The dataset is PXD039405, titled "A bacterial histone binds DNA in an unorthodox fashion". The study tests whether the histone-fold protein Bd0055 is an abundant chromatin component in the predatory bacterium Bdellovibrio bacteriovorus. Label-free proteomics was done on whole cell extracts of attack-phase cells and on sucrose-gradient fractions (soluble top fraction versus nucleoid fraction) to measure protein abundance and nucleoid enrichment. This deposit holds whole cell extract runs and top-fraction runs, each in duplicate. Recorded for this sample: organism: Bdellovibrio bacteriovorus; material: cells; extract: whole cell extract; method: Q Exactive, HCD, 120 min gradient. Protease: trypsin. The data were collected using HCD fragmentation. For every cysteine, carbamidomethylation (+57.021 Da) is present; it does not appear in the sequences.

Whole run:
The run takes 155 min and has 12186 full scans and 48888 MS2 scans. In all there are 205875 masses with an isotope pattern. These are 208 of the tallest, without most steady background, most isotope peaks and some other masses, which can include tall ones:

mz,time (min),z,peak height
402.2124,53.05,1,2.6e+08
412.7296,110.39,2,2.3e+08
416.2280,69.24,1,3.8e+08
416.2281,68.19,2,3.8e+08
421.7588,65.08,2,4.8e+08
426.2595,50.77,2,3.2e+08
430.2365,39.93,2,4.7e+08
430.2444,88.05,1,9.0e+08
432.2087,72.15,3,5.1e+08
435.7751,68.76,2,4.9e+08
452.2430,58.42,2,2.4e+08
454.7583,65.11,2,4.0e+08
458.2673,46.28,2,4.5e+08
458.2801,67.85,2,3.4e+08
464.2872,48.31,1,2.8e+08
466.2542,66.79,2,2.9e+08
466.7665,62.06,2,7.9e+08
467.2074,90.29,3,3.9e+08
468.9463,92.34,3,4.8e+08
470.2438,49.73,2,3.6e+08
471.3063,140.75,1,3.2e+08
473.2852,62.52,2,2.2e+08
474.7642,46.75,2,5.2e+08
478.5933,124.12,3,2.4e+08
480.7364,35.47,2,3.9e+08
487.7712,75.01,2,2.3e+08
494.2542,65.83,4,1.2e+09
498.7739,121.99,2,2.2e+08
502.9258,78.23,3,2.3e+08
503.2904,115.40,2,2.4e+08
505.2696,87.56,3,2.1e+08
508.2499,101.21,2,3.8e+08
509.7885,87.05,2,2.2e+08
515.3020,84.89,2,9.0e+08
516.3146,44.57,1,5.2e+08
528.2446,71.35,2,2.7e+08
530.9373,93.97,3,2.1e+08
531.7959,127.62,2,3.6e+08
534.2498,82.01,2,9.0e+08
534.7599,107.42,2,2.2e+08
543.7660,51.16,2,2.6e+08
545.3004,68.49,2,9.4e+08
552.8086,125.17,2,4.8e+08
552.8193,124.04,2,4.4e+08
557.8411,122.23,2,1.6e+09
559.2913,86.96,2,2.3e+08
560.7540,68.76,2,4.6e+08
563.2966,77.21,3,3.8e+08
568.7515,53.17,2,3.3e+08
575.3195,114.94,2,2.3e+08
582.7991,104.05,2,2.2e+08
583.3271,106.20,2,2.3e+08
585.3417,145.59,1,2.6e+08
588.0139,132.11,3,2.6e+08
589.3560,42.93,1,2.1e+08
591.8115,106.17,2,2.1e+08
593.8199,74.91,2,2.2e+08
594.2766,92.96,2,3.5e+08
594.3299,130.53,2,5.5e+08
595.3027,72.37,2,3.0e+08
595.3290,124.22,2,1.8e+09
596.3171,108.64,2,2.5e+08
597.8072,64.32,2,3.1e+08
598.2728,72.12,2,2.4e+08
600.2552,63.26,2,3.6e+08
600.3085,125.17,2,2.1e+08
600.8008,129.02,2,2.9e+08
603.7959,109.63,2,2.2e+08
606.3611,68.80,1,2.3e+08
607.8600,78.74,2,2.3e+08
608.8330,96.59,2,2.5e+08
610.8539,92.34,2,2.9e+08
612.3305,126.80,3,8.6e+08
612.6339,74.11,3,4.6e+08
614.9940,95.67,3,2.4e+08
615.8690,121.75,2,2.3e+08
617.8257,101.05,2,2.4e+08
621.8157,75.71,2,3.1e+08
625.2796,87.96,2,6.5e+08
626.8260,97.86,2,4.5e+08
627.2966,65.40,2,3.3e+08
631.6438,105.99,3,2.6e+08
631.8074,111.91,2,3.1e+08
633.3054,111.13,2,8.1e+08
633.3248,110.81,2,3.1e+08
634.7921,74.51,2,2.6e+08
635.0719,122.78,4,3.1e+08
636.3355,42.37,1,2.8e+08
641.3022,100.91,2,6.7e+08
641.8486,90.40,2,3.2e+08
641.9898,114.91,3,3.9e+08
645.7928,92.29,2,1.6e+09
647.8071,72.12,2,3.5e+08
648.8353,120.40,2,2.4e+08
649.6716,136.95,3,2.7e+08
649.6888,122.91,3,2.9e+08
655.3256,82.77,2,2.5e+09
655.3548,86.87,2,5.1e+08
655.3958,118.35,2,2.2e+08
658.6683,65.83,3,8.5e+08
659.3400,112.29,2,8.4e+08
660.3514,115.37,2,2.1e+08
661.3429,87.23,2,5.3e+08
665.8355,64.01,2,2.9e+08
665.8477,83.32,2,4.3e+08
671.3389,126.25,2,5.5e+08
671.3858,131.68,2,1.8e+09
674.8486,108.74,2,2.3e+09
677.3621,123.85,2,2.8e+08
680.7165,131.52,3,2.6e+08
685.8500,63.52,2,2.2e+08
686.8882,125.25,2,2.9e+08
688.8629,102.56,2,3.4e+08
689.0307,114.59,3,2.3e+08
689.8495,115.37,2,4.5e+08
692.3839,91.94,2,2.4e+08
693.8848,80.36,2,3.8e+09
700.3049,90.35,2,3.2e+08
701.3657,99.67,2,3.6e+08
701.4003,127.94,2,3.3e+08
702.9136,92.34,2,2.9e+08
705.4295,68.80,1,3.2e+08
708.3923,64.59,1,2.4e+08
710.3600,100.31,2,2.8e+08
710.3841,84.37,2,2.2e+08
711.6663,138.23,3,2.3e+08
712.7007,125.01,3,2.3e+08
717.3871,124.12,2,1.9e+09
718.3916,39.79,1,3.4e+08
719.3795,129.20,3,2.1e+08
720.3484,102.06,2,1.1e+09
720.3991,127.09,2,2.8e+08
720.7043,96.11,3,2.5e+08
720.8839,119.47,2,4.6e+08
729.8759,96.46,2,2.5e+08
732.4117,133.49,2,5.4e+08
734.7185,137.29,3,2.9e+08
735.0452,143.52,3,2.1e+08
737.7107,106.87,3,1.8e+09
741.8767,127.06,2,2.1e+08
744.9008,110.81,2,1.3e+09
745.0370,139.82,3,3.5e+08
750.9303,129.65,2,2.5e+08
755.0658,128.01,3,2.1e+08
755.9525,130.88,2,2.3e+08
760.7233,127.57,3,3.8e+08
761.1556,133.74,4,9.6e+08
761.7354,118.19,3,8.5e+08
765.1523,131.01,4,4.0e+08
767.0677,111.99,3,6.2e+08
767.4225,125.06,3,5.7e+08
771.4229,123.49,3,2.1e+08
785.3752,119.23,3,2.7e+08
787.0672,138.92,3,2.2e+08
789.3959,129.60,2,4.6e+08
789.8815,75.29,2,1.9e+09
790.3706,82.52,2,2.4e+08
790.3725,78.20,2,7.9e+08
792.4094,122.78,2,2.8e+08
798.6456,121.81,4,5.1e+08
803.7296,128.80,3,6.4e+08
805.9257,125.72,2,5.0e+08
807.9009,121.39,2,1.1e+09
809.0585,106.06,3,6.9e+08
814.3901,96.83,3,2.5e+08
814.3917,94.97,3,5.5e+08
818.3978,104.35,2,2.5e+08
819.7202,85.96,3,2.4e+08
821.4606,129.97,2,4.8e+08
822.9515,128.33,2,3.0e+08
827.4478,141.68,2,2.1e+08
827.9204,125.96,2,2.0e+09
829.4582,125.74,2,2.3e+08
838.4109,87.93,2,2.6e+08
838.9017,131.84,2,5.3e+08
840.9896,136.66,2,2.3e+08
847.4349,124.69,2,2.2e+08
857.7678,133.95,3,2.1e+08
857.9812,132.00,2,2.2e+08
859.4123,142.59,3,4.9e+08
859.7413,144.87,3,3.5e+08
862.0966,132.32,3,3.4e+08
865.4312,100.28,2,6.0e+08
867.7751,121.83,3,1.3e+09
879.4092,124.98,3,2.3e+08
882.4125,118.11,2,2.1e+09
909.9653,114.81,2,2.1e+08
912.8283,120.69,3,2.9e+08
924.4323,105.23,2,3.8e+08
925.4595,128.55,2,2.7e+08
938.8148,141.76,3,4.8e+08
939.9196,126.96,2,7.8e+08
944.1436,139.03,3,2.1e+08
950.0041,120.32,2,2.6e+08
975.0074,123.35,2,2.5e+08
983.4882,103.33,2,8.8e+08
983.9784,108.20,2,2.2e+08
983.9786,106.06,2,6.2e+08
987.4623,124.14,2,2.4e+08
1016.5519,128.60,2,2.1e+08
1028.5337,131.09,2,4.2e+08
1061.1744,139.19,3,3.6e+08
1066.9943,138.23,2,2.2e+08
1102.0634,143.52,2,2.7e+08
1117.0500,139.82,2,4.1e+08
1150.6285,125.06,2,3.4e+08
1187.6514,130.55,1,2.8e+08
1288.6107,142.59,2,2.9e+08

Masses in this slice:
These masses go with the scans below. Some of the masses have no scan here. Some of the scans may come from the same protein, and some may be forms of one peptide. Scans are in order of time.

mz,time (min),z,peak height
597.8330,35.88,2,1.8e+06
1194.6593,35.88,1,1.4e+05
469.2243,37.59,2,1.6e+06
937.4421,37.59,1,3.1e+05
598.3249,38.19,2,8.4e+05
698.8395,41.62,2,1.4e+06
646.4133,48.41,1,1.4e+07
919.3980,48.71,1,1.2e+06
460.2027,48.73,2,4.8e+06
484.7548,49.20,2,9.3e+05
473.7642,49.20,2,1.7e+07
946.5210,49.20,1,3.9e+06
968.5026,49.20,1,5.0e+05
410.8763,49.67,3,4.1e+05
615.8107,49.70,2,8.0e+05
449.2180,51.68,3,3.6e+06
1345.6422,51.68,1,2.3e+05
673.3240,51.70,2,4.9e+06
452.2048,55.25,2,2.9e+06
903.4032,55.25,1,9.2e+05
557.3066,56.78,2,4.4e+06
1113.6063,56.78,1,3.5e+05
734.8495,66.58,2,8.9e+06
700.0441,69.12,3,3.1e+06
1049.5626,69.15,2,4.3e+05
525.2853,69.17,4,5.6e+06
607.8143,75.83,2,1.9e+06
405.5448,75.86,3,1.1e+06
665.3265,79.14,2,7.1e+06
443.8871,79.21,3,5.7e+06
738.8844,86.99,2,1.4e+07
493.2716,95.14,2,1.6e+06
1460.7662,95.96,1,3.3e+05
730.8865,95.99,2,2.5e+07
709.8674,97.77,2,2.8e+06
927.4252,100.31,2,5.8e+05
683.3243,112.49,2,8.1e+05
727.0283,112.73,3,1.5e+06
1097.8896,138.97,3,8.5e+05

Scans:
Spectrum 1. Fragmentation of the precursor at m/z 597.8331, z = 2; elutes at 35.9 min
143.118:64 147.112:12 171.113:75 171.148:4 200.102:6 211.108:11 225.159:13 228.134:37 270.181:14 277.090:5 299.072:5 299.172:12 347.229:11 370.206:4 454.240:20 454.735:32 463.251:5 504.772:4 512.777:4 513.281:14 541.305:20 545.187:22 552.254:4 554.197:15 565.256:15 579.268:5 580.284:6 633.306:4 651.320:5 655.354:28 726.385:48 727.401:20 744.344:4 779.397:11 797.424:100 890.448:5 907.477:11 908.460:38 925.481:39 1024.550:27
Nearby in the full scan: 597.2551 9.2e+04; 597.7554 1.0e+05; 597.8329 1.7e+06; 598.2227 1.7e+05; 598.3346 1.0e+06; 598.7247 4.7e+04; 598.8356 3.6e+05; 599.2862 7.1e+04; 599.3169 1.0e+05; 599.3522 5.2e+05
Assignment: AVVQAANGHTVK - 0.99
From: Deoxyribose-phosphate aldolase (deoC, Q6MGR8)
Assigned peaks: 797.424 y(8), 171.113 b(2), 143.118 a(2), 726.385 y(7), 925.481 y(9), 908.460 y(9)-NH3, 228.134 int VQ, 454.735 y(9)-NH3^2, 655.354 y(6), 1024.550 y(10), 454.240 y(9)-H2O^2, 541.305 y(5), 270.181 b(3), 299.172 int VQA, 147.112 y(1), 347.229 y(3), 907.477 y(9)-H2O, 200.102 int QA, 463.251 y(9)^2, 512.777 y(10)^2, 370.206 int VQAA

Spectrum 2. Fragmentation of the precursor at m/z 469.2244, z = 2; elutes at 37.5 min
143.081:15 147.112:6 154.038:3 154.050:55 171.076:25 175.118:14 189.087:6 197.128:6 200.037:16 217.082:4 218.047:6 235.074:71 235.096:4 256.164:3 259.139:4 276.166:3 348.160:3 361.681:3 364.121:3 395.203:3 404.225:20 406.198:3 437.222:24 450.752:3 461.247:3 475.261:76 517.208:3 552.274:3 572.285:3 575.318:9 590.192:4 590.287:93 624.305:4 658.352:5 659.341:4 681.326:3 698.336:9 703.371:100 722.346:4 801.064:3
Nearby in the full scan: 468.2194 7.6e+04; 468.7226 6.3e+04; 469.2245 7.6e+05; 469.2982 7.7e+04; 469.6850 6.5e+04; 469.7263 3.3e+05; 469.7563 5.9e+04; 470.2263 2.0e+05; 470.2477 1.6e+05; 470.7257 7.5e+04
Assignment: SM(ox)IDAGATR - 0.99
From: Deoxyribose-phosphate aldolase (deoC, Q6MGR8)
Assigned peaks: 703.371 y(7), 590.287 y(6), 475.261 y(5), 235.074 b(2), 171.076 b(2)-CH4SO, 437.222 prec-CH4SO^2, 404.225 y(4), 175.118 y(1), 259.139 y(2)-NH3, 276.166 y(2), 348.160 b(3)

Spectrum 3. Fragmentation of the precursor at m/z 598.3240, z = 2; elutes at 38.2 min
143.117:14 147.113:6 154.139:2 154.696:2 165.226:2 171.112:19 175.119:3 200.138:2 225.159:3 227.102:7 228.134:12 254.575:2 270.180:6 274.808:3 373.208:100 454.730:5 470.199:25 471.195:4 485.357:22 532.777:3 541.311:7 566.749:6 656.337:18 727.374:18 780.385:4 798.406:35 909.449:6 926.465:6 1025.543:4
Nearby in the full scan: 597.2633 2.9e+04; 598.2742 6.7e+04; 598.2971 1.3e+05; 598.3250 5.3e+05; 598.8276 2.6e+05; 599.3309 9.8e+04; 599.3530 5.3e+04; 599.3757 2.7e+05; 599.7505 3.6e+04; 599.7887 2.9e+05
Compared with scan 1, the neutral mass is about 0.98 Da heavier. The peaks in common include scan 1's b(2), b(3), y(1) and y(5). Moved by the same mass: that scan's y(6) to 656.337, y(7) to 727.374, y(8) to 798.406, y(9) to 926.465, y(10) to 1025.543.
Assignment: AVVQAAN(deam)GHTVK - 0.98
From: Deoxyribose-phosphate aldolase (deoC, Q6MGR8)
Assigned peaks: 798.406 y(8), 171.112 b(2), 656.337 y(6), 727.374 y(7), 143.117 a(2), 228.134 int VQ, 541.311 y(5), 147.113 y(1), 270.180 b(3), 926.465 y(9), 909.449 y(9)-NH3, 454.730 y(9)-H2O^2, 780.385 y(8)-H2O, 1025.543 y(10), 200.138 int VQ-CO

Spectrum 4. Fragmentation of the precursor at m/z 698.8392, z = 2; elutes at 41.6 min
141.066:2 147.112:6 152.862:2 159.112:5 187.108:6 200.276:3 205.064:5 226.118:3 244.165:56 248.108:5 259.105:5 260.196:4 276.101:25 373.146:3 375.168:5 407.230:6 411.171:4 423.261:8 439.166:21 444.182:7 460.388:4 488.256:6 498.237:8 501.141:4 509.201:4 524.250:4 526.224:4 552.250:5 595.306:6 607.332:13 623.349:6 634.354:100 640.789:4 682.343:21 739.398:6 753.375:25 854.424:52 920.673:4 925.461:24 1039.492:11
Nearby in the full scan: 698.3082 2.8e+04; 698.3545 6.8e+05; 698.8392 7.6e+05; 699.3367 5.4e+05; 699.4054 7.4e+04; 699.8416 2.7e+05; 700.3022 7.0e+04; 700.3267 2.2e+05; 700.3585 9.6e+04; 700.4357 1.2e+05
Assignment: VSGNNATASSTYPK - 0.99
From: Putative RTX family exoprotein (Bd1623, Q6MMK5)
Assigned peaks: 244.165 y(2), 854.424 y(8), 753.375 y(7), 925.461 y(9), 682.343 y(6), 595.306 y(5), 147.112 y(1), 187.108 b(2), 407.230 y(3), 159.112 a(2), 259.105 int SGN, 640.789 y(13)-NH3^2, 526.224 b(6)-NH3, 373.146 int SGNN, 226.118 b(3)-H2O

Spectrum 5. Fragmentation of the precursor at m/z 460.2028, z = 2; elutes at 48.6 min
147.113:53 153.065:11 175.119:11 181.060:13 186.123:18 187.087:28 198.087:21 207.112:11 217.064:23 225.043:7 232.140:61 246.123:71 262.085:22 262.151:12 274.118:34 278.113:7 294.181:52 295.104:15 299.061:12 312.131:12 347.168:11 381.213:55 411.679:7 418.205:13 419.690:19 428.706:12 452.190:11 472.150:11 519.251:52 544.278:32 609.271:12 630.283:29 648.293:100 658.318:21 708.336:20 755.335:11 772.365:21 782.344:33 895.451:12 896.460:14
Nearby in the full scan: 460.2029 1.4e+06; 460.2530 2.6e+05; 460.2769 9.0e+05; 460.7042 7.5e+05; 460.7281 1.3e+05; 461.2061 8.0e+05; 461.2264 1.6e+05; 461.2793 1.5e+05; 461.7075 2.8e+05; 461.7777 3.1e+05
Assignment: M(ox)NNYSFK - 0.99
From: Putative Ni,Fe-hydrogenase I cytochrome b subunit (Bd1410, Q6MN52)
Assigned peaks: 381.213 y(3), 147.113 y(1), 294.181 y(2), 544.278 y(4), 262.085 b(2), 772.365 y(6), 198.087 b(2)-CH4SO, 658.318 y(5), 312.131 b(3)-CH4SO, 755.335 y(6)-NH3

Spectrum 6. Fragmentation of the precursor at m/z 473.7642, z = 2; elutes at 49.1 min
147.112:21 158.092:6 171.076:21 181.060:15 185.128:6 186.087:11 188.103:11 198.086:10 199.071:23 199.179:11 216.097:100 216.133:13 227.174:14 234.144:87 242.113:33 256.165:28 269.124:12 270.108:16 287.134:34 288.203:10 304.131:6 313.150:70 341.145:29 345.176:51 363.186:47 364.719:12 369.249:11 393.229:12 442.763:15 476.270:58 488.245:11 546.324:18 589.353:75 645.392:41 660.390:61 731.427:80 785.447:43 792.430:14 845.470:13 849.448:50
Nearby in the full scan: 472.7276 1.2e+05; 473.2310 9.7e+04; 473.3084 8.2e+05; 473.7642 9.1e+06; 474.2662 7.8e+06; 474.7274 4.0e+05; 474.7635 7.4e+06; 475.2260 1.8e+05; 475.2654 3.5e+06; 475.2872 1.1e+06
Assignment: TNAALIESK - 0.99
From: Putative Ni,Fe-hydrogenase I cytochrome b subunit (Bd1410, Q6MN52)
Assigned peaks: 216.097 b(2), 234.144 y(2), 731.427 y(7), 589.353 y(5), 660.390 y(6), 476.270 y(4), 345.176 y(3)-H2O, 363.186 y(3), 287.134 b(3), 341.145 b(4)-NH3, 256.165 int AAL, 199.071 b(2)-NH3, 147.112 y(1), 270.108 b(3)-NH3, 227.174 int LI, 216.133 y(2)-H2O, 845.470 y(8), 269.124 b(3)-H2O, 188.103 a(2), 199.179 int LI-CO, 369.249 int AALI, 186.087 int NA, 198.086 b(2)-H2O, 185.128 int AL, 158.092 int NA-CO
Looks chimeric with: VGM(ox)VNTLAK (2+), giving 304.131 b(3), 546.324 y(5), 645.392 y(6), 792.430 y(7), 849.448 y(8)

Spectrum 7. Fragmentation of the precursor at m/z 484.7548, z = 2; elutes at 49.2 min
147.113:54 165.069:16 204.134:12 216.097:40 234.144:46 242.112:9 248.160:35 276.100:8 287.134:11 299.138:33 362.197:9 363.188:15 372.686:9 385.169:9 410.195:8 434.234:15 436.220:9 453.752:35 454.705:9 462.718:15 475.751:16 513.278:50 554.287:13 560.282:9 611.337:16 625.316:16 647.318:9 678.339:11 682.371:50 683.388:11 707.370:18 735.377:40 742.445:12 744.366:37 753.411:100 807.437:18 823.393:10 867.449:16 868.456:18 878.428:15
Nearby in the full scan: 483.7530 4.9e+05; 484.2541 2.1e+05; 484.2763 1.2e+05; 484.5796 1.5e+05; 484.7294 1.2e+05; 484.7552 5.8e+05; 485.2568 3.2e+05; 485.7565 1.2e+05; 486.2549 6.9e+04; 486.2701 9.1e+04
Relative to scan 6, the neutral mass is about 21.98 Da heavier. Shared peaks include that scan's b(2), b(3), y(1) and y(2). Moved by the same mass: scan 6's y(3) to 385.169, y(5) to 611.337, y(6) to 682.371, y(7) to 753.411, y(8) to 867.449.
Assignment: TNAALIESK + a sodium ion in place of a proton (+21.982 Da) (site open) - 0.90
From: Putative Ni,Fe-hydrogenase I cytochrome b subunit (Bd1410, Q6MN52)
Assigned peaks: 753.411 y(7), 147.113 y(1), 682.371 y(6), 234.144 y(2), 216.097 b(2), 475.751 prec-H2O^2, 611.337 y(5), 867.449 y(8), 434.234 y(8)^2, 287.134 b(3), 385.169 y(3)

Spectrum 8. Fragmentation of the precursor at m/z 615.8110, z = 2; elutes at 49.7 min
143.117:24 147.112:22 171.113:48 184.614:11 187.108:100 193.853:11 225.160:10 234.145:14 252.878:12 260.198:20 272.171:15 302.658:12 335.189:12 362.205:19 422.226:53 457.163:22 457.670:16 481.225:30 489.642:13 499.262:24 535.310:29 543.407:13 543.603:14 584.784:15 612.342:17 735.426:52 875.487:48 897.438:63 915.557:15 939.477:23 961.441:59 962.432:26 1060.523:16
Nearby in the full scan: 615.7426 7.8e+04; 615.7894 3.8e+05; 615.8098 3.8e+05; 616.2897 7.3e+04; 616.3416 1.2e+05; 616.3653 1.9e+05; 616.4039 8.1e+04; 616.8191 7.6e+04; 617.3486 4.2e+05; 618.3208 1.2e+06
Assignment: GLVSDM(ox)IHGGTK - 0.99
From: Putative Ni,Fe-hydrogenase I cytochrome b subunit (Bd1410, Q6MN52)
Assigned peaks: 897.438 y(9)-CH4SO, 961.441 y(9), 171.113 b(2), 481.225 y(9)^2, 143.117 a(2), 499.262 y(5), 147.112 y(1), 362.205 y(4), 612.342 y(6), 1060.523 y(10)
Looks chimeric with: SGM(ox)GM(ox)SIISTSK (2+), giving 234.145 y(2), 422.226 y(4), 535.310 y(5), 735.426 y(7), 939.477 y(9)

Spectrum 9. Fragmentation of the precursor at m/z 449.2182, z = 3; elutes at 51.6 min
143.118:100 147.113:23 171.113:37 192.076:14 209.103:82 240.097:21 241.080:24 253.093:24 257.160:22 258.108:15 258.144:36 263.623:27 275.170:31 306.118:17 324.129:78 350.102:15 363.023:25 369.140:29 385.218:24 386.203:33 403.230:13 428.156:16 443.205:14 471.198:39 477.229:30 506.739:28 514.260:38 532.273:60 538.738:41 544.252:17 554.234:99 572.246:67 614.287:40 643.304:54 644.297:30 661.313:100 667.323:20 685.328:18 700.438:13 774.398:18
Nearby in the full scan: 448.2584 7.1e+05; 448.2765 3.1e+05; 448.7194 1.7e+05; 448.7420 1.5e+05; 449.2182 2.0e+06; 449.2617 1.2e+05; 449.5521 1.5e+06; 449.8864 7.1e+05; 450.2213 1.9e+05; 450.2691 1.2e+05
Assignment: AHDFTLEEQQK - 0.90
From: Schlafen group 3-like DNA/RNA helicase domain-containing protein (Bd2676, Q6MJU2)
Assigned peaks: 661.313 y(5), 554.234 b(5)-H2O, 209.103 b(2), 324.129 b(3), 572.246 b(5), 532.273 y(4), 643.304 y(5)-H2O, 471.198 b(4), 514.260 y(4)-H2O, 258.144 y(2)-NH3, 386.203 y(3)-NH3, 275.170 y(2), 385.218 y(3)-H2O, 253.093 int HD, 147.113 y(1), 257.160 y(2)-H2O, 240.097 int EQ-H2O, 667.323 b(6)-H2O, 774.398 y(6), 685.328 b(6), 306.118 b(3)-H2O, 544.252 a(5), 258.108 int EQ, 443.205 a(4), 403.230 y(3)

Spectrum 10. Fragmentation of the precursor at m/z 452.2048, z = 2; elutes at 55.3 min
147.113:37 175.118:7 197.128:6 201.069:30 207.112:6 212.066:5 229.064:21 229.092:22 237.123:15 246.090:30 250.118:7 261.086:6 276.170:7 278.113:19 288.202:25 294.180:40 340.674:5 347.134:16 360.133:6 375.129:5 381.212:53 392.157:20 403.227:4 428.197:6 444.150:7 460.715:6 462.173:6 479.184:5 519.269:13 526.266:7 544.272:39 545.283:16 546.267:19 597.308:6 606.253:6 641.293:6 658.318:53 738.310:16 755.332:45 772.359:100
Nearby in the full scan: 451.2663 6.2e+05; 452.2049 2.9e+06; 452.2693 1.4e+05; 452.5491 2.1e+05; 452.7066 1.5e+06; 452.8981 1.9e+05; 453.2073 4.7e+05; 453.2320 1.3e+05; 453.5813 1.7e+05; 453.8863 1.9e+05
Compared with scan 5, the neutral mass is about 16.00 Da lighter. Shared peaks include scan 5's y(1), y(2), y(3), y(4), y(5) and y(6). Moved by the same mass: that scan's b(2) to 246.090.
Assignment: MNNYSFK - 0.99
From: Putative Ni,Fe-hydrogenase I cytochrome b subunit (Bd1410, Q6MN52)
Assigned peaks: 772.359 y(6), 381.212 y(3), 658.318 y(5), 755.332 y(6)-NH3, 294.180 y(2), 544.272 y(4), 147.113 y(1), 246.090 b(2), 229.092 int NN, 229.064 b(2)-NH3, 392.157 int NNY, 278.113 int NY, 526.266 y(4)-H2O, 250.118 int NY-CO, 276.170 y(2)-H2O, 360.133 b(3), 641.293 y(5)-NH3, 479.184 int NNYS

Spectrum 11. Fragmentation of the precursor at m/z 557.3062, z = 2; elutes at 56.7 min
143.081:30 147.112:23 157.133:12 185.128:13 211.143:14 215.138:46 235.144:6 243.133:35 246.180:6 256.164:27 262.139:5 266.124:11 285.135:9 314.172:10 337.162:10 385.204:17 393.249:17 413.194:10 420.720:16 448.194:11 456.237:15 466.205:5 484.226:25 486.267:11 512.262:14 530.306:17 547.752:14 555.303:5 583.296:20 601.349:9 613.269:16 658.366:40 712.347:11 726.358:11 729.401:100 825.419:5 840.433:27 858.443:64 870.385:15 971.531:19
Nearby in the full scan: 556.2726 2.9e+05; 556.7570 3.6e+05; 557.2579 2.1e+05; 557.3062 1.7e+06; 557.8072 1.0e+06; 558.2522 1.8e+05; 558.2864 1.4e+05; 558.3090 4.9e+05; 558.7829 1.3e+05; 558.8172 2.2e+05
Assignment: AALEAGAHFVK - 0.99
From: Deoxyribose-phosphate aldolase (deoC, Q6MGR8)
Assigned peaks: 729.401 y(7), 858.443 y(8), 215.138 int LE-CO, 658.366 y(6), 243.133 int LE, 143.081 b(2), 256.164 b(3), 840.433 y(8)-H2O, 147.112 y(1), 971.531 y(9), 385.204 b(4), 393.249 y(3), 530.306 y(4), 420.720 y(8)-H2O^2, 185.128 int AL, 157.133 int AL-CO, 486.267 y(9)^2, 266.124 int GAH, 413.194 int GAHF, 314.172 int ALE, 337.162 int AGAH, 285.135 int HF, 601.349 y(5), 246.180 y(2)

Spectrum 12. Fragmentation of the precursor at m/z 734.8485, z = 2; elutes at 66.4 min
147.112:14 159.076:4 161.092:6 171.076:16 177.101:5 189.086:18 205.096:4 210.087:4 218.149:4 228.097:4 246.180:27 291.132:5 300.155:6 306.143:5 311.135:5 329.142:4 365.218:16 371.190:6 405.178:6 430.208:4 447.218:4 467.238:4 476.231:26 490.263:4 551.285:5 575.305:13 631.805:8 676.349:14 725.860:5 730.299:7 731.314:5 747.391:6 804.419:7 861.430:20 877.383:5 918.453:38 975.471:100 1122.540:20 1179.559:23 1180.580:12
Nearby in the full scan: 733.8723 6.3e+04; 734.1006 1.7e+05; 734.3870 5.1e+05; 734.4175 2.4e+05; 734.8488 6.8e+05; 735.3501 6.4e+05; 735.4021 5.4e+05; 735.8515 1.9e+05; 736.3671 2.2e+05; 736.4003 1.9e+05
Assignment: TSTGFGGGGATVDDVK - 0.99
From: Deoxyribose-phosphate aldolase (deoC, Q6MGR8)
Assigned peaks: 975.471 y(11), 918.453 y(10), 246.180 y(2), 476.231 y(4), 1179.559 y(13), 861.430 y(9), 1122.540 y(12), 189.086 b(2), 171.076 b(2)-H2O, 147.112 y(1), 676.349 y(6), 575.305 y(5), 631.805 y(14)-H2O^2, 161.092 a(2), 747.391 y(7), 177.101 int GF-CO, 306.143 int TGF, 329.142 b(4)-H2O, 205.096 int GF, 159.076 int TG

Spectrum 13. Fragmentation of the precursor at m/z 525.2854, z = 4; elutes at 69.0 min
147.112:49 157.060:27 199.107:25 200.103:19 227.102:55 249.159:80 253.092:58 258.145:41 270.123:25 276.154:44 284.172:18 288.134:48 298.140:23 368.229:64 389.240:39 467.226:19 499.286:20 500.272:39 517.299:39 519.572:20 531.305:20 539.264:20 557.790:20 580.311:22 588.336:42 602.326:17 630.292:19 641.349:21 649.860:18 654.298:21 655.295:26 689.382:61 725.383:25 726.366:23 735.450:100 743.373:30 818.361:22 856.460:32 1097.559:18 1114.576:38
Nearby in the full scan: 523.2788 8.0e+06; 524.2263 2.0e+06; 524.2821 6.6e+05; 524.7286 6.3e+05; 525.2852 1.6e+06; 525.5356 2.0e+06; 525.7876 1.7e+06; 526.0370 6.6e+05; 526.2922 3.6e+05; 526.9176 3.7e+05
Assignment: YIDHTLLKPEAQTAQIEK - 0.99
From: Deoxyribose-phosphate aldolase (deoC, Q6MGR8)
Assigned peaks: 249.159 a(2), 689.382 y(6), 253.092 int DH, 227.102 int PE, 147.112 y(1), 276.154 y(2), 588.336 y(5), 258.145 y(2)-H2O, 517.299 y(4), 500.272 y(4)-NH3, 389.240 y(3), 1114.576 y(10), 856.460 b(7), 743.373 b(6), 199.107 int PE-CO, 298.140 int PEA, 641.349 b(11)^2, 557.790 y(10)^2, 499.286 y(4)-H2O, 200.103 int AQ, 467.226 int IDHT, 630.292 b(5), 1097.559 y(10)-NH3

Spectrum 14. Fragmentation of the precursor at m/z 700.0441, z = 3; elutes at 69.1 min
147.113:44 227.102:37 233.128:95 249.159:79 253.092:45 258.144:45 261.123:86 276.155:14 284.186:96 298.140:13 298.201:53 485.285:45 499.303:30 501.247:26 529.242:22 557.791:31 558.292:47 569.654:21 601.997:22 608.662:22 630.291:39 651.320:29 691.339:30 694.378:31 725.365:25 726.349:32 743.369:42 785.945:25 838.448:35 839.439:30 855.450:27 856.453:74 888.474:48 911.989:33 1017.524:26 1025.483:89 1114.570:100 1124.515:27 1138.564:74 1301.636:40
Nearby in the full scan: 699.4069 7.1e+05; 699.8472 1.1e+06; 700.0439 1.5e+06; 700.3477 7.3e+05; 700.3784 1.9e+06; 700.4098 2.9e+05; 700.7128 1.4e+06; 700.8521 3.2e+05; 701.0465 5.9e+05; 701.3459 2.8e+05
Same neutral mass as scan 13, in a different charge state and at about the same time. Recurring here: that scan's b(5), b(6), b(7), y(1), y(2), y(10) and y(10)^2.
Assignment: YIDHTLLKPEAQTAQIEK - 0.99
From: Deoxyribose-phosphate aldolase (deoC, Q6MGR8)
Assigned peaks: 1114.570 y(10), 249.159 a(2), 856.453 b(7), 888.474 y(8), 258.144 y(2)-H2O, 253.092 int DH, 147.113 y(1), 743.369 b(6), 630.291 b(5), 227.102 int PE, 838.448 b(7)-H2O, 911.989 b(16)^2, 694.378 prec-NH3^3, 557.791 y(10)^2, 855.450 b(15)^2, 1017.524 y(9), 501.247 a(4), 725.365 b(6)-H2O, 529.242 b(4), 569.654 y(15)^3, 276.155 y(2), 298.140 int PEA

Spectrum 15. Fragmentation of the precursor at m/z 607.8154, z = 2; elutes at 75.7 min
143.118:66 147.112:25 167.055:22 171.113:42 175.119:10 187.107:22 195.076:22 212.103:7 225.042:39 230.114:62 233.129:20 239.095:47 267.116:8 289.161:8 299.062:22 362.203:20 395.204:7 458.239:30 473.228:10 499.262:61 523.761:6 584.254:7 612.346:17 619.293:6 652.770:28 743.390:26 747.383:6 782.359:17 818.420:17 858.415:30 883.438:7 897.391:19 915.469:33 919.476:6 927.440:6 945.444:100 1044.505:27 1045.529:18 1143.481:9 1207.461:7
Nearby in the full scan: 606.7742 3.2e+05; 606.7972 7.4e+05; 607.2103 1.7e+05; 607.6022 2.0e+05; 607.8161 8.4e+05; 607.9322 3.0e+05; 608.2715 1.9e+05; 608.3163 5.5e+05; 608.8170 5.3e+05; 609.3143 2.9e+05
Against scan 8, the neutral mass is about 15.99 Da lighter. Shared peaks include that scan's b(2), y(1), y(4), y(5) and y(6). Moved by the same mass, divided by the ion's charge: that scan's y(9) to 945.444, y(9)^2 to 473.228.
Assignment: GLVSDMIHGGTK - 0.99
From: Putative Ni,Fe-hydrogenase I cytochrome b subunit (Bd1410, Q6MN52)
Assigned peaks: 945.444 y(9), 143.118 a(2), 499.262 y(5), 171.113 b(2), 858.415 y(8), 1044.505 y(10), 743.390 y(7), 147.112 y(1), 187.107 int VS, 362.203 y(4), 612.346 y(6), 473.228 y(9)^2, 927.440 y(9)-H2O

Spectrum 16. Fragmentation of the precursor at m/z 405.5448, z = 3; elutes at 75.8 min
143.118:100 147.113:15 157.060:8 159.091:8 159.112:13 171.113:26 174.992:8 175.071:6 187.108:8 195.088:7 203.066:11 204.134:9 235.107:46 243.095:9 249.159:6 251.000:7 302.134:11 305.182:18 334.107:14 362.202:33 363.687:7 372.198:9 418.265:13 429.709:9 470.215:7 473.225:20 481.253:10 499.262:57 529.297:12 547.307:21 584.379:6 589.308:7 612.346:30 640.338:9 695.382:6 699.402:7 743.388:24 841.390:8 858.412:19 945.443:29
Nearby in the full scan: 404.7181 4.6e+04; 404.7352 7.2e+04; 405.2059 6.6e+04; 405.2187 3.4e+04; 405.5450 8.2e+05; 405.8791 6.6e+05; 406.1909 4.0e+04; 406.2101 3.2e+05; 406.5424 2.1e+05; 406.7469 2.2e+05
Same neutral mass as scan 15, at another charge and at about the same time. Recurring here: scan 15's y(1), y(4), y(5), y(6), y(7), y(8), y(9) and y(9)^2.
Assignment: GLVSDMIHGGTK - 0.99
From: Putative Ni,Fe-hydrogenase I cytochrome b subunit (Bd1410, Q6MN52)
Assigned peaks: 143.118 a(2), 499.262 y(5), 362.202 y(4), 612.346 y(6), 945.443 y(9), 171.113 b(2), 743.388 y(7), 473.225 y(9)^2, 858.412 y(8), 305.182 y(3), 147.113 y(1), 334.107 int SDM, 159.112 int VS-CO, 203.066 int SD, 302.134 int VSD, 481.253 y(5)-H2O, 429.709 y(8)^2, 372.198 y(7)^2, 841.390 y(8)-NH3, 187.108 int VS, 195.088 int HG, 363.687 y(7)-NH3^2, 175.071 int SD-CO

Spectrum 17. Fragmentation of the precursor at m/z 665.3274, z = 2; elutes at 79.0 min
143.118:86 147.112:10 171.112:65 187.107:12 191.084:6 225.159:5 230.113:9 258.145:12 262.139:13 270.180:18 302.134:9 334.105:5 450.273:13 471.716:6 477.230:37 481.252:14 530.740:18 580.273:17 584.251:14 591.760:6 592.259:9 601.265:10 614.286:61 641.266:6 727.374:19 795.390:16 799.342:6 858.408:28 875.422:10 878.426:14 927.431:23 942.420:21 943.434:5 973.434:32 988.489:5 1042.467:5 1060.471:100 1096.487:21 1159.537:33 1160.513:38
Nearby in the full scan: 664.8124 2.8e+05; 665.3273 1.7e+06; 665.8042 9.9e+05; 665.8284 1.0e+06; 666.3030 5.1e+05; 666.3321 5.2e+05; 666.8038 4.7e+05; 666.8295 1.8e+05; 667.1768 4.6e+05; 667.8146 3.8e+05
Against scan 15, the neutral mass is about 115.02 Da heavier. Recurring here: that scan's b(2). Shifted by that mass: that scan's y(1) to 262.139 (y(2) here), y(4) to 477.230 (y(5) here), y(5) to 614.286 (y(6) here), y(6) to 727.374 (y(7) here), y(7) to 858.408 (y(8) here).
Assignment: GLVSDMIHGGTKD - 0.99
From: Putative Ni,Fe-hydrogenase I cytochrome b subunit (Bd1410, Q6MN52)
Assigned peaks: 1060.471 y(10), 143.118 a(2), 171.112 b(2), 614.286 y(6), 477.230 y(5), 1159.537 y(11), 973.434 y(9), 858.408 y(8), 727.374 y(7), 530.740 y(10)^2, 270.180 b(3), 580.273 y(11)^2, 262.139 y(2), 187.107 int VS, 302.134 int VSD, 334.105 int SDM, 1042.467 y(10)-H2O
Looks chimeric with: AVSMM(ox)ETDGFVK (2+), giving 147.112 y(1), 258.145 b(3), 450.273 y(4), 795.390 y(7), 942.420 y(8)

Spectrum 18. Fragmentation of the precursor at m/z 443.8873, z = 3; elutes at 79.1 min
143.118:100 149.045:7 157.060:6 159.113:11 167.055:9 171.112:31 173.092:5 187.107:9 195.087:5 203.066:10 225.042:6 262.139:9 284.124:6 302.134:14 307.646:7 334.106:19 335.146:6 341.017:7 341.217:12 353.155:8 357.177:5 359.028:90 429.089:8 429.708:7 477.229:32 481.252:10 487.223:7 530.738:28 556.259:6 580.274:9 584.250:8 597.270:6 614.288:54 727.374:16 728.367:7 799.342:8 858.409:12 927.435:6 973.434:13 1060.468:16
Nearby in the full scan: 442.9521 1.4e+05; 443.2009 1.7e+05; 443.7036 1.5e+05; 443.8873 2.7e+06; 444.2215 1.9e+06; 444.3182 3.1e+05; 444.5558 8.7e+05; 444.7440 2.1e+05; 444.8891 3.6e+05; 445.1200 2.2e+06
Same neutral mass as scan 17, at another charge and at about the same time. Recurring here: that scan's y(5), y(6), y(7), y(8), y(9), y(10), y(10)^2 and y(11)^2.
Assignment: GLVSDMIHGGTKD - 0.99
From: Putative Ni,Fe-hydrogenase I cytochrome b subunit (Bd1410, Q6MN52)
Assigned peaks: 143.118 a(2), 614.288 y(6), 477.229 y(5), 171.112 b(2), 530.738 y(10)^2, 334.106 int SDM, 1060.468 y(10), 727.374 y(7), 302.134 int VSD, 973.434 y(9), 858.409 y(8), 159.113 int VS-CO, 203.066 int SD, 580.274 y(11)^2, 262.139 y(2), 187.107 int VS, 353.155 int HGGT, 307.646 y(6)^2, 429.708 y(8)^2, 487.223 y(9)^2, 284.124 int VSD-H2O, 173.092 y(3)-H2O^2, 195.087 int HG

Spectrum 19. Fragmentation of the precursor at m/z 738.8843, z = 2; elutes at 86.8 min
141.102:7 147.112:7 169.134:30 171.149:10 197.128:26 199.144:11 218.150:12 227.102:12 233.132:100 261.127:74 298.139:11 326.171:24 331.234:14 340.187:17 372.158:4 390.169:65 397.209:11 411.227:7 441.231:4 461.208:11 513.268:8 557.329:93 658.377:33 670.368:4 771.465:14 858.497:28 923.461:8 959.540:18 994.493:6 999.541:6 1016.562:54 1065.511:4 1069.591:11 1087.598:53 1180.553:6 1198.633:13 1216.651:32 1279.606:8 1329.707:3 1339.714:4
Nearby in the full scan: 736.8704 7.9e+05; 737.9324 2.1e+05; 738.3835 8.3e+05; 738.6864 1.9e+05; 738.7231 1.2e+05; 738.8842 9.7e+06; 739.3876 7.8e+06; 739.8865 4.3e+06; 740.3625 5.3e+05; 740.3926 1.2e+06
Assignment: M(ox)LEAGTSITPELAK - 0.99
From: Putative Ni,Fe-hydrogenase I cytochrome b subunit (Bd1410, Q6MN52)
Assigned peaks: 233.132 a(2), 557.329 y(5), 261.127 b(2), 390.169 b(3), 1016.562 y(10), 1087.598 y(11), 658.377 y(6), 1216.651 y(12), 858.497 y(8), 197.128 b(2)-CH4SO, 326.171 b(3)-CH4SO, 959.540 y(9), 340.187 int PEL, 331.234 y(3), 771.465 y(7), 1198.633 y(12)-H2O, 227.102 int PE, 218.150 y(2), 461.208 b(4), 397.209 b(4)-CH4SO, 1069.591 y(11)-H2O, 147.112 y(1), 999.541 y(10)-NH3, 372.158 b(3)-H2O, 441.231 int ITPE

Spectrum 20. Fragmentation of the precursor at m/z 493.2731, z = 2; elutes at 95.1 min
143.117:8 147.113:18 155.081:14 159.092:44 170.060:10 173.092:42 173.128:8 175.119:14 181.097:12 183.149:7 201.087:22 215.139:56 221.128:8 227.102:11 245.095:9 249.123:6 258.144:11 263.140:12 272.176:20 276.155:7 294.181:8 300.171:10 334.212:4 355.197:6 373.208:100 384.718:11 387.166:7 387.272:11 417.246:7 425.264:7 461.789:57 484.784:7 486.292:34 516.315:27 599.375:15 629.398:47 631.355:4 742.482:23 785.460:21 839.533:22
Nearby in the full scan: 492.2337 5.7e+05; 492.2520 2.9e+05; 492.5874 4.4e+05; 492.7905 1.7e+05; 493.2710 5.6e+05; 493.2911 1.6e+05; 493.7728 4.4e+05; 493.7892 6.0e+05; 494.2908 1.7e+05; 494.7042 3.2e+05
Assignment: AEWILPEK - 0.99
From: Putative RTX family exoprotein (Bd1623, Q6MMK5)
Assigned peaks: 373.208 y(3), 159.092 immonium W, 173.092 a(2), 486.292 y(4), 201.087 b(2), 785.460 y(6), 272.176 int WI-CO, 147.113 y(1), 599.375 y(5), 384.718 y(6)-NH3^2, 258.144 y(2)-H2O, 227.102 int PE, 300.171 int WI, 276.155 y(2), 387.166 b(3), 355.197 y(3)-H2O
Looks chimeric with: M(ox)PLIEVIR (2+), giving 175.119 y(1), 245.095 b(2), 387.272 y(3), 516.315 y(4), 629.398 y(5), 742.482 y(6), 839.533 y(7)

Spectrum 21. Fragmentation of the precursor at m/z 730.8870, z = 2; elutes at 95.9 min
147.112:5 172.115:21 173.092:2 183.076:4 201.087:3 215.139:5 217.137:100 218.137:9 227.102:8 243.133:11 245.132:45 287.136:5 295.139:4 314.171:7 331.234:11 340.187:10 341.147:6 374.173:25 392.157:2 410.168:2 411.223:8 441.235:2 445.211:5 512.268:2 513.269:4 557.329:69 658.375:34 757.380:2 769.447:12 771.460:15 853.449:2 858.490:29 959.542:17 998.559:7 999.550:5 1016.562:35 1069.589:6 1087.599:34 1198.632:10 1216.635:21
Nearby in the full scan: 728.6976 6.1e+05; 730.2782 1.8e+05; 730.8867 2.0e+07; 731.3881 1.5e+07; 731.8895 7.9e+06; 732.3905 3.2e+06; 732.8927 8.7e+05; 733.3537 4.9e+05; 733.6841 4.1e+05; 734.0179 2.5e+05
Relative to scan 19, this peptide measures about 15.99 Da lighter. Recurring here: that scan's y(5), y(6), y(7), y(8), y(9), y(10), y(11) and y(12). Shifted by that mass: scan 19's b(2) to 245.132, b(3) to 374.173, b(4) to 445.211.
Assignment: MLEAGTSITPELAK - 0.99
From: Putative Ni,Fe-hydrogenase I cytochrome b subunit (Bd1410, Q6MN52)
Assigned peaks: 217.137 a(2), 557.329 y(5), 245.132 b(2), 1016.562 y(10), 1087.599 y(11), 658.375 y(6), 858.490 y(8), 374.173 b(3), 1216.635 y(12), 959.542 y(9), 771.460 y(7), 243.133 int LE, 331.234 y(3), 1198.632 y(12)-H2O, 340.187 int PEL, 227.102 int PE, 411.223 int PELA, 998.559 y(10)-H2O, 314.171 int LEA, 1069.589 y(11)-H2O, 215.139 int IT, 147.112 y(1), 445.211 b(4), 183.076 int EA-H2O, 201.087 int EA, 441.235 int ITPE, 173.092 int EA-CO

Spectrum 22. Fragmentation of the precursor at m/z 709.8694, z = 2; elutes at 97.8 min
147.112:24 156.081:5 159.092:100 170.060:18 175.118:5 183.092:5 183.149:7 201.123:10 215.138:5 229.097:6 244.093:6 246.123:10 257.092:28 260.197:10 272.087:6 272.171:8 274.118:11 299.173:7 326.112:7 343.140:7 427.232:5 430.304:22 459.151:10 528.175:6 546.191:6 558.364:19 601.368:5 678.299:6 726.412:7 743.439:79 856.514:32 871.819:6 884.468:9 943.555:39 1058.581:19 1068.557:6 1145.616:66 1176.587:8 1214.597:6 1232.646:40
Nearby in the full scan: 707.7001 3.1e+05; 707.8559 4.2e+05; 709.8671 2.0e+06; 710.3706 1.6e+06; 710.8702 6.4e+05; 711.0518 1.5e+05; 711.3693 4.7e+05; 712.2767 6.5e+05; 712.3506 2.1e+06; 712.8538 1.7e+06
Assignment: WSSDSLGQQGLLK - 0.99
From: Putative RTX family exoprotein (Bd1623, Q6MMK5)
Assigned peaks: 159.092 immonium W, 743.439 y(7), 1145.616 y(11), 1232.646 y(12), 943.555 y(9), 147.112 y(1), 430.304 y(4), 1058.581 y(10), 558.364 y(5), 274.118 b(2), 260.197 y(2), 246.123 a(2), 201.123 int SL, 343.140 b(3)-H2O, 726.412 y(7)-NH3, 299.173 int LGQ, 427.232 int LGQQ

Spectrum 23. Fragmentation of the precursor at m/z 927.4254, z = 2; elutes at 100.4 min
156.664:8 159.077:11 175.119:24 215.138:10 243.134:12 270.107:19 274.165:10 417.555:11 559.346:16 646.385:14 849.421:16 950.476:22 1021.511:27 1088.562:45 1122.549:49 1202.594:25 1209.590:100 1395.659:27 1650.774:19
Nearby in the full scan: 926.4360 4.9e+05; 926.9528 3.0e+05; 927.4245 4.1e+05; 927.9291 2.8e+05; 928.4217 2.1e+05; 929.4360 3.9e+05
Assignment: DTAGNWSTATSQATWTR - 0.90
From: Putative RTX family exoprotein (Bd1623, Q6MMK5)
Assigned peaks: 1209.590 y(11), 1122.549 y(10), 1021.511 y(9), 1395.659 y(12), 175.119 y(1), 950.476 y(8), 270.107 b(3)-H2O, 849.421 y(7)

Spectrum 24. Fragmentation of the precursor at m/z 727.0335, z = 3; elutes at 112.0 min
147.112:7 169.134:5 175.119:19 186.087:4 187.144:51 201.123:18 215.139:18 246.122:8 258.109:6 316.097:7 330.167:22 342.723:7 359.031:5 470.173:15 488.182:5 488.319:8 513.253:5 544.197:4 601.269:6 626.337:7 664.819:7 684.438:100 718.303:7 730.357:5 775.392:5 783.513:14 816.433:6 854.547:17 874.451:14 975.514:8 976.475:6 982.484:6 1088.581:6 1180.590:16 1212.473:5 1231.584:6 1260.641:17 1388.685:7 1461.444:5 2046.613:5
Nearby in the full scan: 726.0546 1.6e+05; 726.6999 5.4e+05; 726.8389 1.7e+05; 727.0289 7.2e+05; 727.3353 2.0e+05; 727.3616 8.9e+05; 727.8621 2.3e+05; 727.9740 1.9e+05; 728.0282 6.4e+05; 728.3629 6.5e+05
Assignment: TLDLSTSAQGDLTFTLNHSR at M+2 - 0.99
From: Putative RTX family exoprotein (Bd1623, Q6MMK5)
Assigned peaks: 187.144 a(2), 330.167 b(3), 175.119 y(1), 215.139 b(2), 1260.641 y(11), 874.451 y(7), 975.514 y(8), 626.337 y(5), 1388.685 y(12), 1088.581 y(9), 730.357 y(13)^2, 513.253 y(4)

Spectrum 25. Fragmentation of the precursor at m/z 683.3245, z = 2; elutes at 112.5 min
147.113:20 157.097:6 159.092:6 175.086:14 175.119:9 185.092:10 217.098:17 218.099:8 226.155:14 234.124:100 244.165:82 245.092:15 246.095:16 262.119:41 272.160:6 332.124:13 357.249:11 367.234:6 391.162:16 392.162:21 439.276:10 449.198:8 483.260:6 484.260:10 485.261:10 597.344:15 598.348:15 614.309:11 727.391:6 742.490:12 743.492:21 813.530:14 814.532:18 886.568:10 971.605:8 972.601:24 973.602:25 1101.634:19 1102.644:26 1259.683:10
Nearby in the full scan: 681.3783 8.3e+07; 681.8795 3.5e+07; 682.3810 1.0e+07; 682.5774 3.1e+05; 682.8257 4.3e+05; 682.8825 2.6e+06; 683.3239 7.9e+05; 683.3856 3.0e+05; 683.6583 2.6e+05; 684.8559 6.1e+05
Assignment: unidentified

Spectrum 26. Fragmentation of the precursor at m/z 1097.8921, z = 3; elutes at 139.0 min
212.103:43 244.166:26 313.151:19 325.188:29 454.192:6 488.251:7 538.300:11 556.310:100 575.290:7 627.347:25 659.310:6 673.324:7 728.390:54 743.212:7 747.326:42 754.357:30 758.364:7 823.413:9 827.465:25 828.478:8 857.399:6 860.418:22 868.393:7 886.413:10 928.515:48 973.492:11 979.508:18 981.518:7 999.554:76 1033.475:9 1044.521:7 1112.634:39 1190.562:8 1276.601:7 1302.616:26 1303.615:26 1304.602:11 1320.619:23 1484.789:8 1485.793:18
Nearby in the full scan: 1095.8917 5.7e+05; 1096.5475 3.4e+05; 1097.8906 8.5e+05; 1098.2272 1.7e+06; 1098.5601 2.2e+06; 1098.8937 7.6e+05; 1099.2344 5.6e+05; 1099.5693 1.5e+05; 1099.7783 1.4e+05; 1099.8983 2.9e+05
Assignment: QWTQNLDFSSLPNLYSGDLIATVTAPGGTPK - 0.90
From: Putative RTX family exoprotein (Bd1623, Q6MMK5)
Assigned peaks: 556.310 y(6), 999.554 y(11), 728.390 y(8), 928.515 y(10), 212.103 int PN, 1112.634 y(12), 754.357 b(6)-NH3, 325.188 int LPN, 244.166 y(2), 1303.615 b(11)-NH3, 1302.616 b(11)-H2O, 627.347 y(7), 827.465 y(9), 1320.619 b(11), 313.151 int PGGT, 538.300 y(6)-H2O, 886.413 b(7), 1033.475 b(8), 1484.789 y(16), 868.393 b(7)-H2O, 488.251 int PNLY

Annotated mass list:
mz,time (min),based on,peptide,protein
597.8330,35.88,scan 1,AVVQAANGHTVK,deoC
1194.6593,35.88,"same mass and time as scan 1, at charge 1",AVVQAANGHTVK,deoC
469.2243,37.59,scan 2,SM(ox)IDAGATR,deoC
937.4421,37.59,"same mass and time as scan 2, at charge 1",SM(ox)IDAGATR,deoC
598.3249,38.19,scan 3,AVVQAAN(deam)GHTVK,deoC
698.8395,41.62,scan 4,VSGNNATASSTYPK,Putative RTX family exoprotein (Q6MMK5)
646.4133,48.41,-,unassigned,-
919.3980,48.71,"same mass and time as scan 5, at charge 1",M(ox)NNYSFK,"Putative Ni,Fe-hydrogenase I cytochrome b subunit (Q6MN52)"
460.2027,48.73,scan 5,M(ox)NNYSFK,"Putative Ni,Fe-hydrogenase I cytochrome b subunit (Q6MN52)"
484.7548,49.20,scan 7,TNAALIESK with a sodium ion in place of a proton (+21.982 Da) (unlocalised),"Putative Ni,Fe-hydrogenase I cytochrome b subunit (Q6MN52)"
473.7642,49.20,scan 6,TNAALIESK,"Putative Ni,Fe-hydrogenase I cytochrome b subunit (Q6MN52)"
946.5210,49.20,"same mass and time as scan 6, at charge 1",TNAALIESK,"Putative Ni,Fe-hydrogenase I cytochrome b subunit (Q6MN52)"
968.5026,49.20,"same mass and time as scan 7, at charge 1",TNAALIESK with a sodium ion in place of a proton (+21.982 Da); the site is not settled,"Putative Ni,Fe-hydrogenase I cytochrome b subunit (Q6MN52)"
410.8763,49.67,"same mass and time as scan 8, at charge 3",GLVSDM(ox)IHGGTK,"Putative Ni,Fe-hydrogenase I cytochrome b subunit (Q6MN52)"
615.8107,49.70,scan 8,GLVSDM(ox)IHGGTK,"Putative Ni,Fe-hydrogenase I cytochrome b subunit (Q6MN52)"
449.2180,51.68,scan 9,AHDFTLEEQQK,Schlafen group 3-like DNA/RNA helicase domain-containing protein (Q6MJU2)
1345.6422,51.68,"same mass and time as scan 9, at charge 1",AHDFTLEEQQK,Schlafen group 3-like DNA/RNA helicase domain-containing protein (Q6MJU2)
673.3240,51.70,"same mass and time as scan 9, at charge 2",AHDFTLEEQQK,Schlafen group 3-like DNA/RNA helicase domain-containing protein (Q6MJU2)
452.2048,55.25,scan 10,MNNYSFK,"Putative Ni,Fe-hydrogenase I cytochrome b subunit (Q6MN52)"
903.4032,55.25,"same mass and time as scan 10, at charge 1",MNNYSFK,"Putative Ni,Fe-hydrogenase I cytochrome b subunit (Q6MN52)"
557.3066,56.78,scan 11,AALEAGAHFVK,deoC
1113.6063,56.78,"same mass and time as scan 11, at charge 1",AALEAGAHFVK,deoC
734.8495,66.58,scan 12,TSTGFGGGGATVDDVK,deoC
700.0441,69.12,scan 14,YIDHTLLKPEAQTAQIEK,deoC
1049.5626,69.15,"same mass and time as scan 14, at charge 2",YIDHTLLKPEAQTAQIEK,deoC
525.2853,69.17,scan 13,YIDHTLLKPEAQTAQIEK,deoC
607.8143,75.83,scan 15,GLVSDMIHGGTK,"Putative Ni,Fe-hydrogenase I cytochrome b subunit (Q6MN52)"
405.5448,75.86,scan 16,GLVSDMIHGGTK,"Putative Ni,Fe-hydrogenase I cytochrome b subunit (Q6MN52)"
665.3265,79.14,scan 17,GLVSDMIHGGTKD,"Putative Ni,Fe-hydrogenase I cytochrome b subunit (Q6MN52)"
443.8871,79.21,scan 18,GLVSDMIHGGTKD,"Putative Ni,Fe-hydrogenase I cytochrome b subunit (Q6MN52)"
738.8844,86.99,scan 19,M(ox)LEAGTSITPELAK,"Putative Ni,Fe-hydrogenase I cytochrome b subunit (Q6MN52)"
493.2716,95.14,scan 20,AEWILPEK,Putative RTX family exoprotein (Q6MMK5)
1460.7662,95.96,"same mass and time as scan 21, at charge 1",MLEAGTSITPELAK,"Putative Ni,Fe-hydrogenase I cytochrome b subunit (Q6MN52)"
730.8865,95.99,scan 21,MLEAGTSITPELAK,"Putative Ni,Fe-hydrogenase I cytochrome b subunit (Q6MN52)"
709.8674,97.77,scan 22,WSSDSLGQQGLLK,Putative RTX family exoprotein (Q6MMK5)
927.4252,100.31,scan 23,DTAGNWSTATSQATWTR,Putative RTX family exoprotein (Q6MMK5)
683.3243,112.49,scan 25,unassigned,-
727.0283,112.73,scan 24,TLDLSTSAQGDLTFTLNHSR at M+2,Putative RTX family exoprotein (Q6MMK5)
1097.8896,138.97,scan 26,QWTQNLDFSSLPNLYSGDLIATVTAPGGTPK,Putative RTX family exoprotein (Q6MMK5)

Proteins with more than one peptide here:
- Scans 1, 2, 3, 11, 12, 13 and 14: 5 peptides of Deoxyribose-phosphate aldolase (deoC, Q6MGR8). These scans cover residues 6-23, 111-122, 141-167 and 193-201 of its 220 residues.
- Scans 4, 20, 22, 23, 24 and 26: 6 peptides of Putative RTX family exoprotein (Bd1623, Q6MMK5). These scans cover residues 48-68, 189-219, 653-672, 864-877 and 960-976 of its 2828 residues.
- Scans 5, 6, 7, 8, 10, 15, 16, 17, 18, 19 and 21: 5 peptides of Putative Ni,Fe-hydrogenase I cytochrome b subunit (Bd1410, Q6MN52). These scans cover residues 1-7, 43-65 and 202-214 of its 214 residues.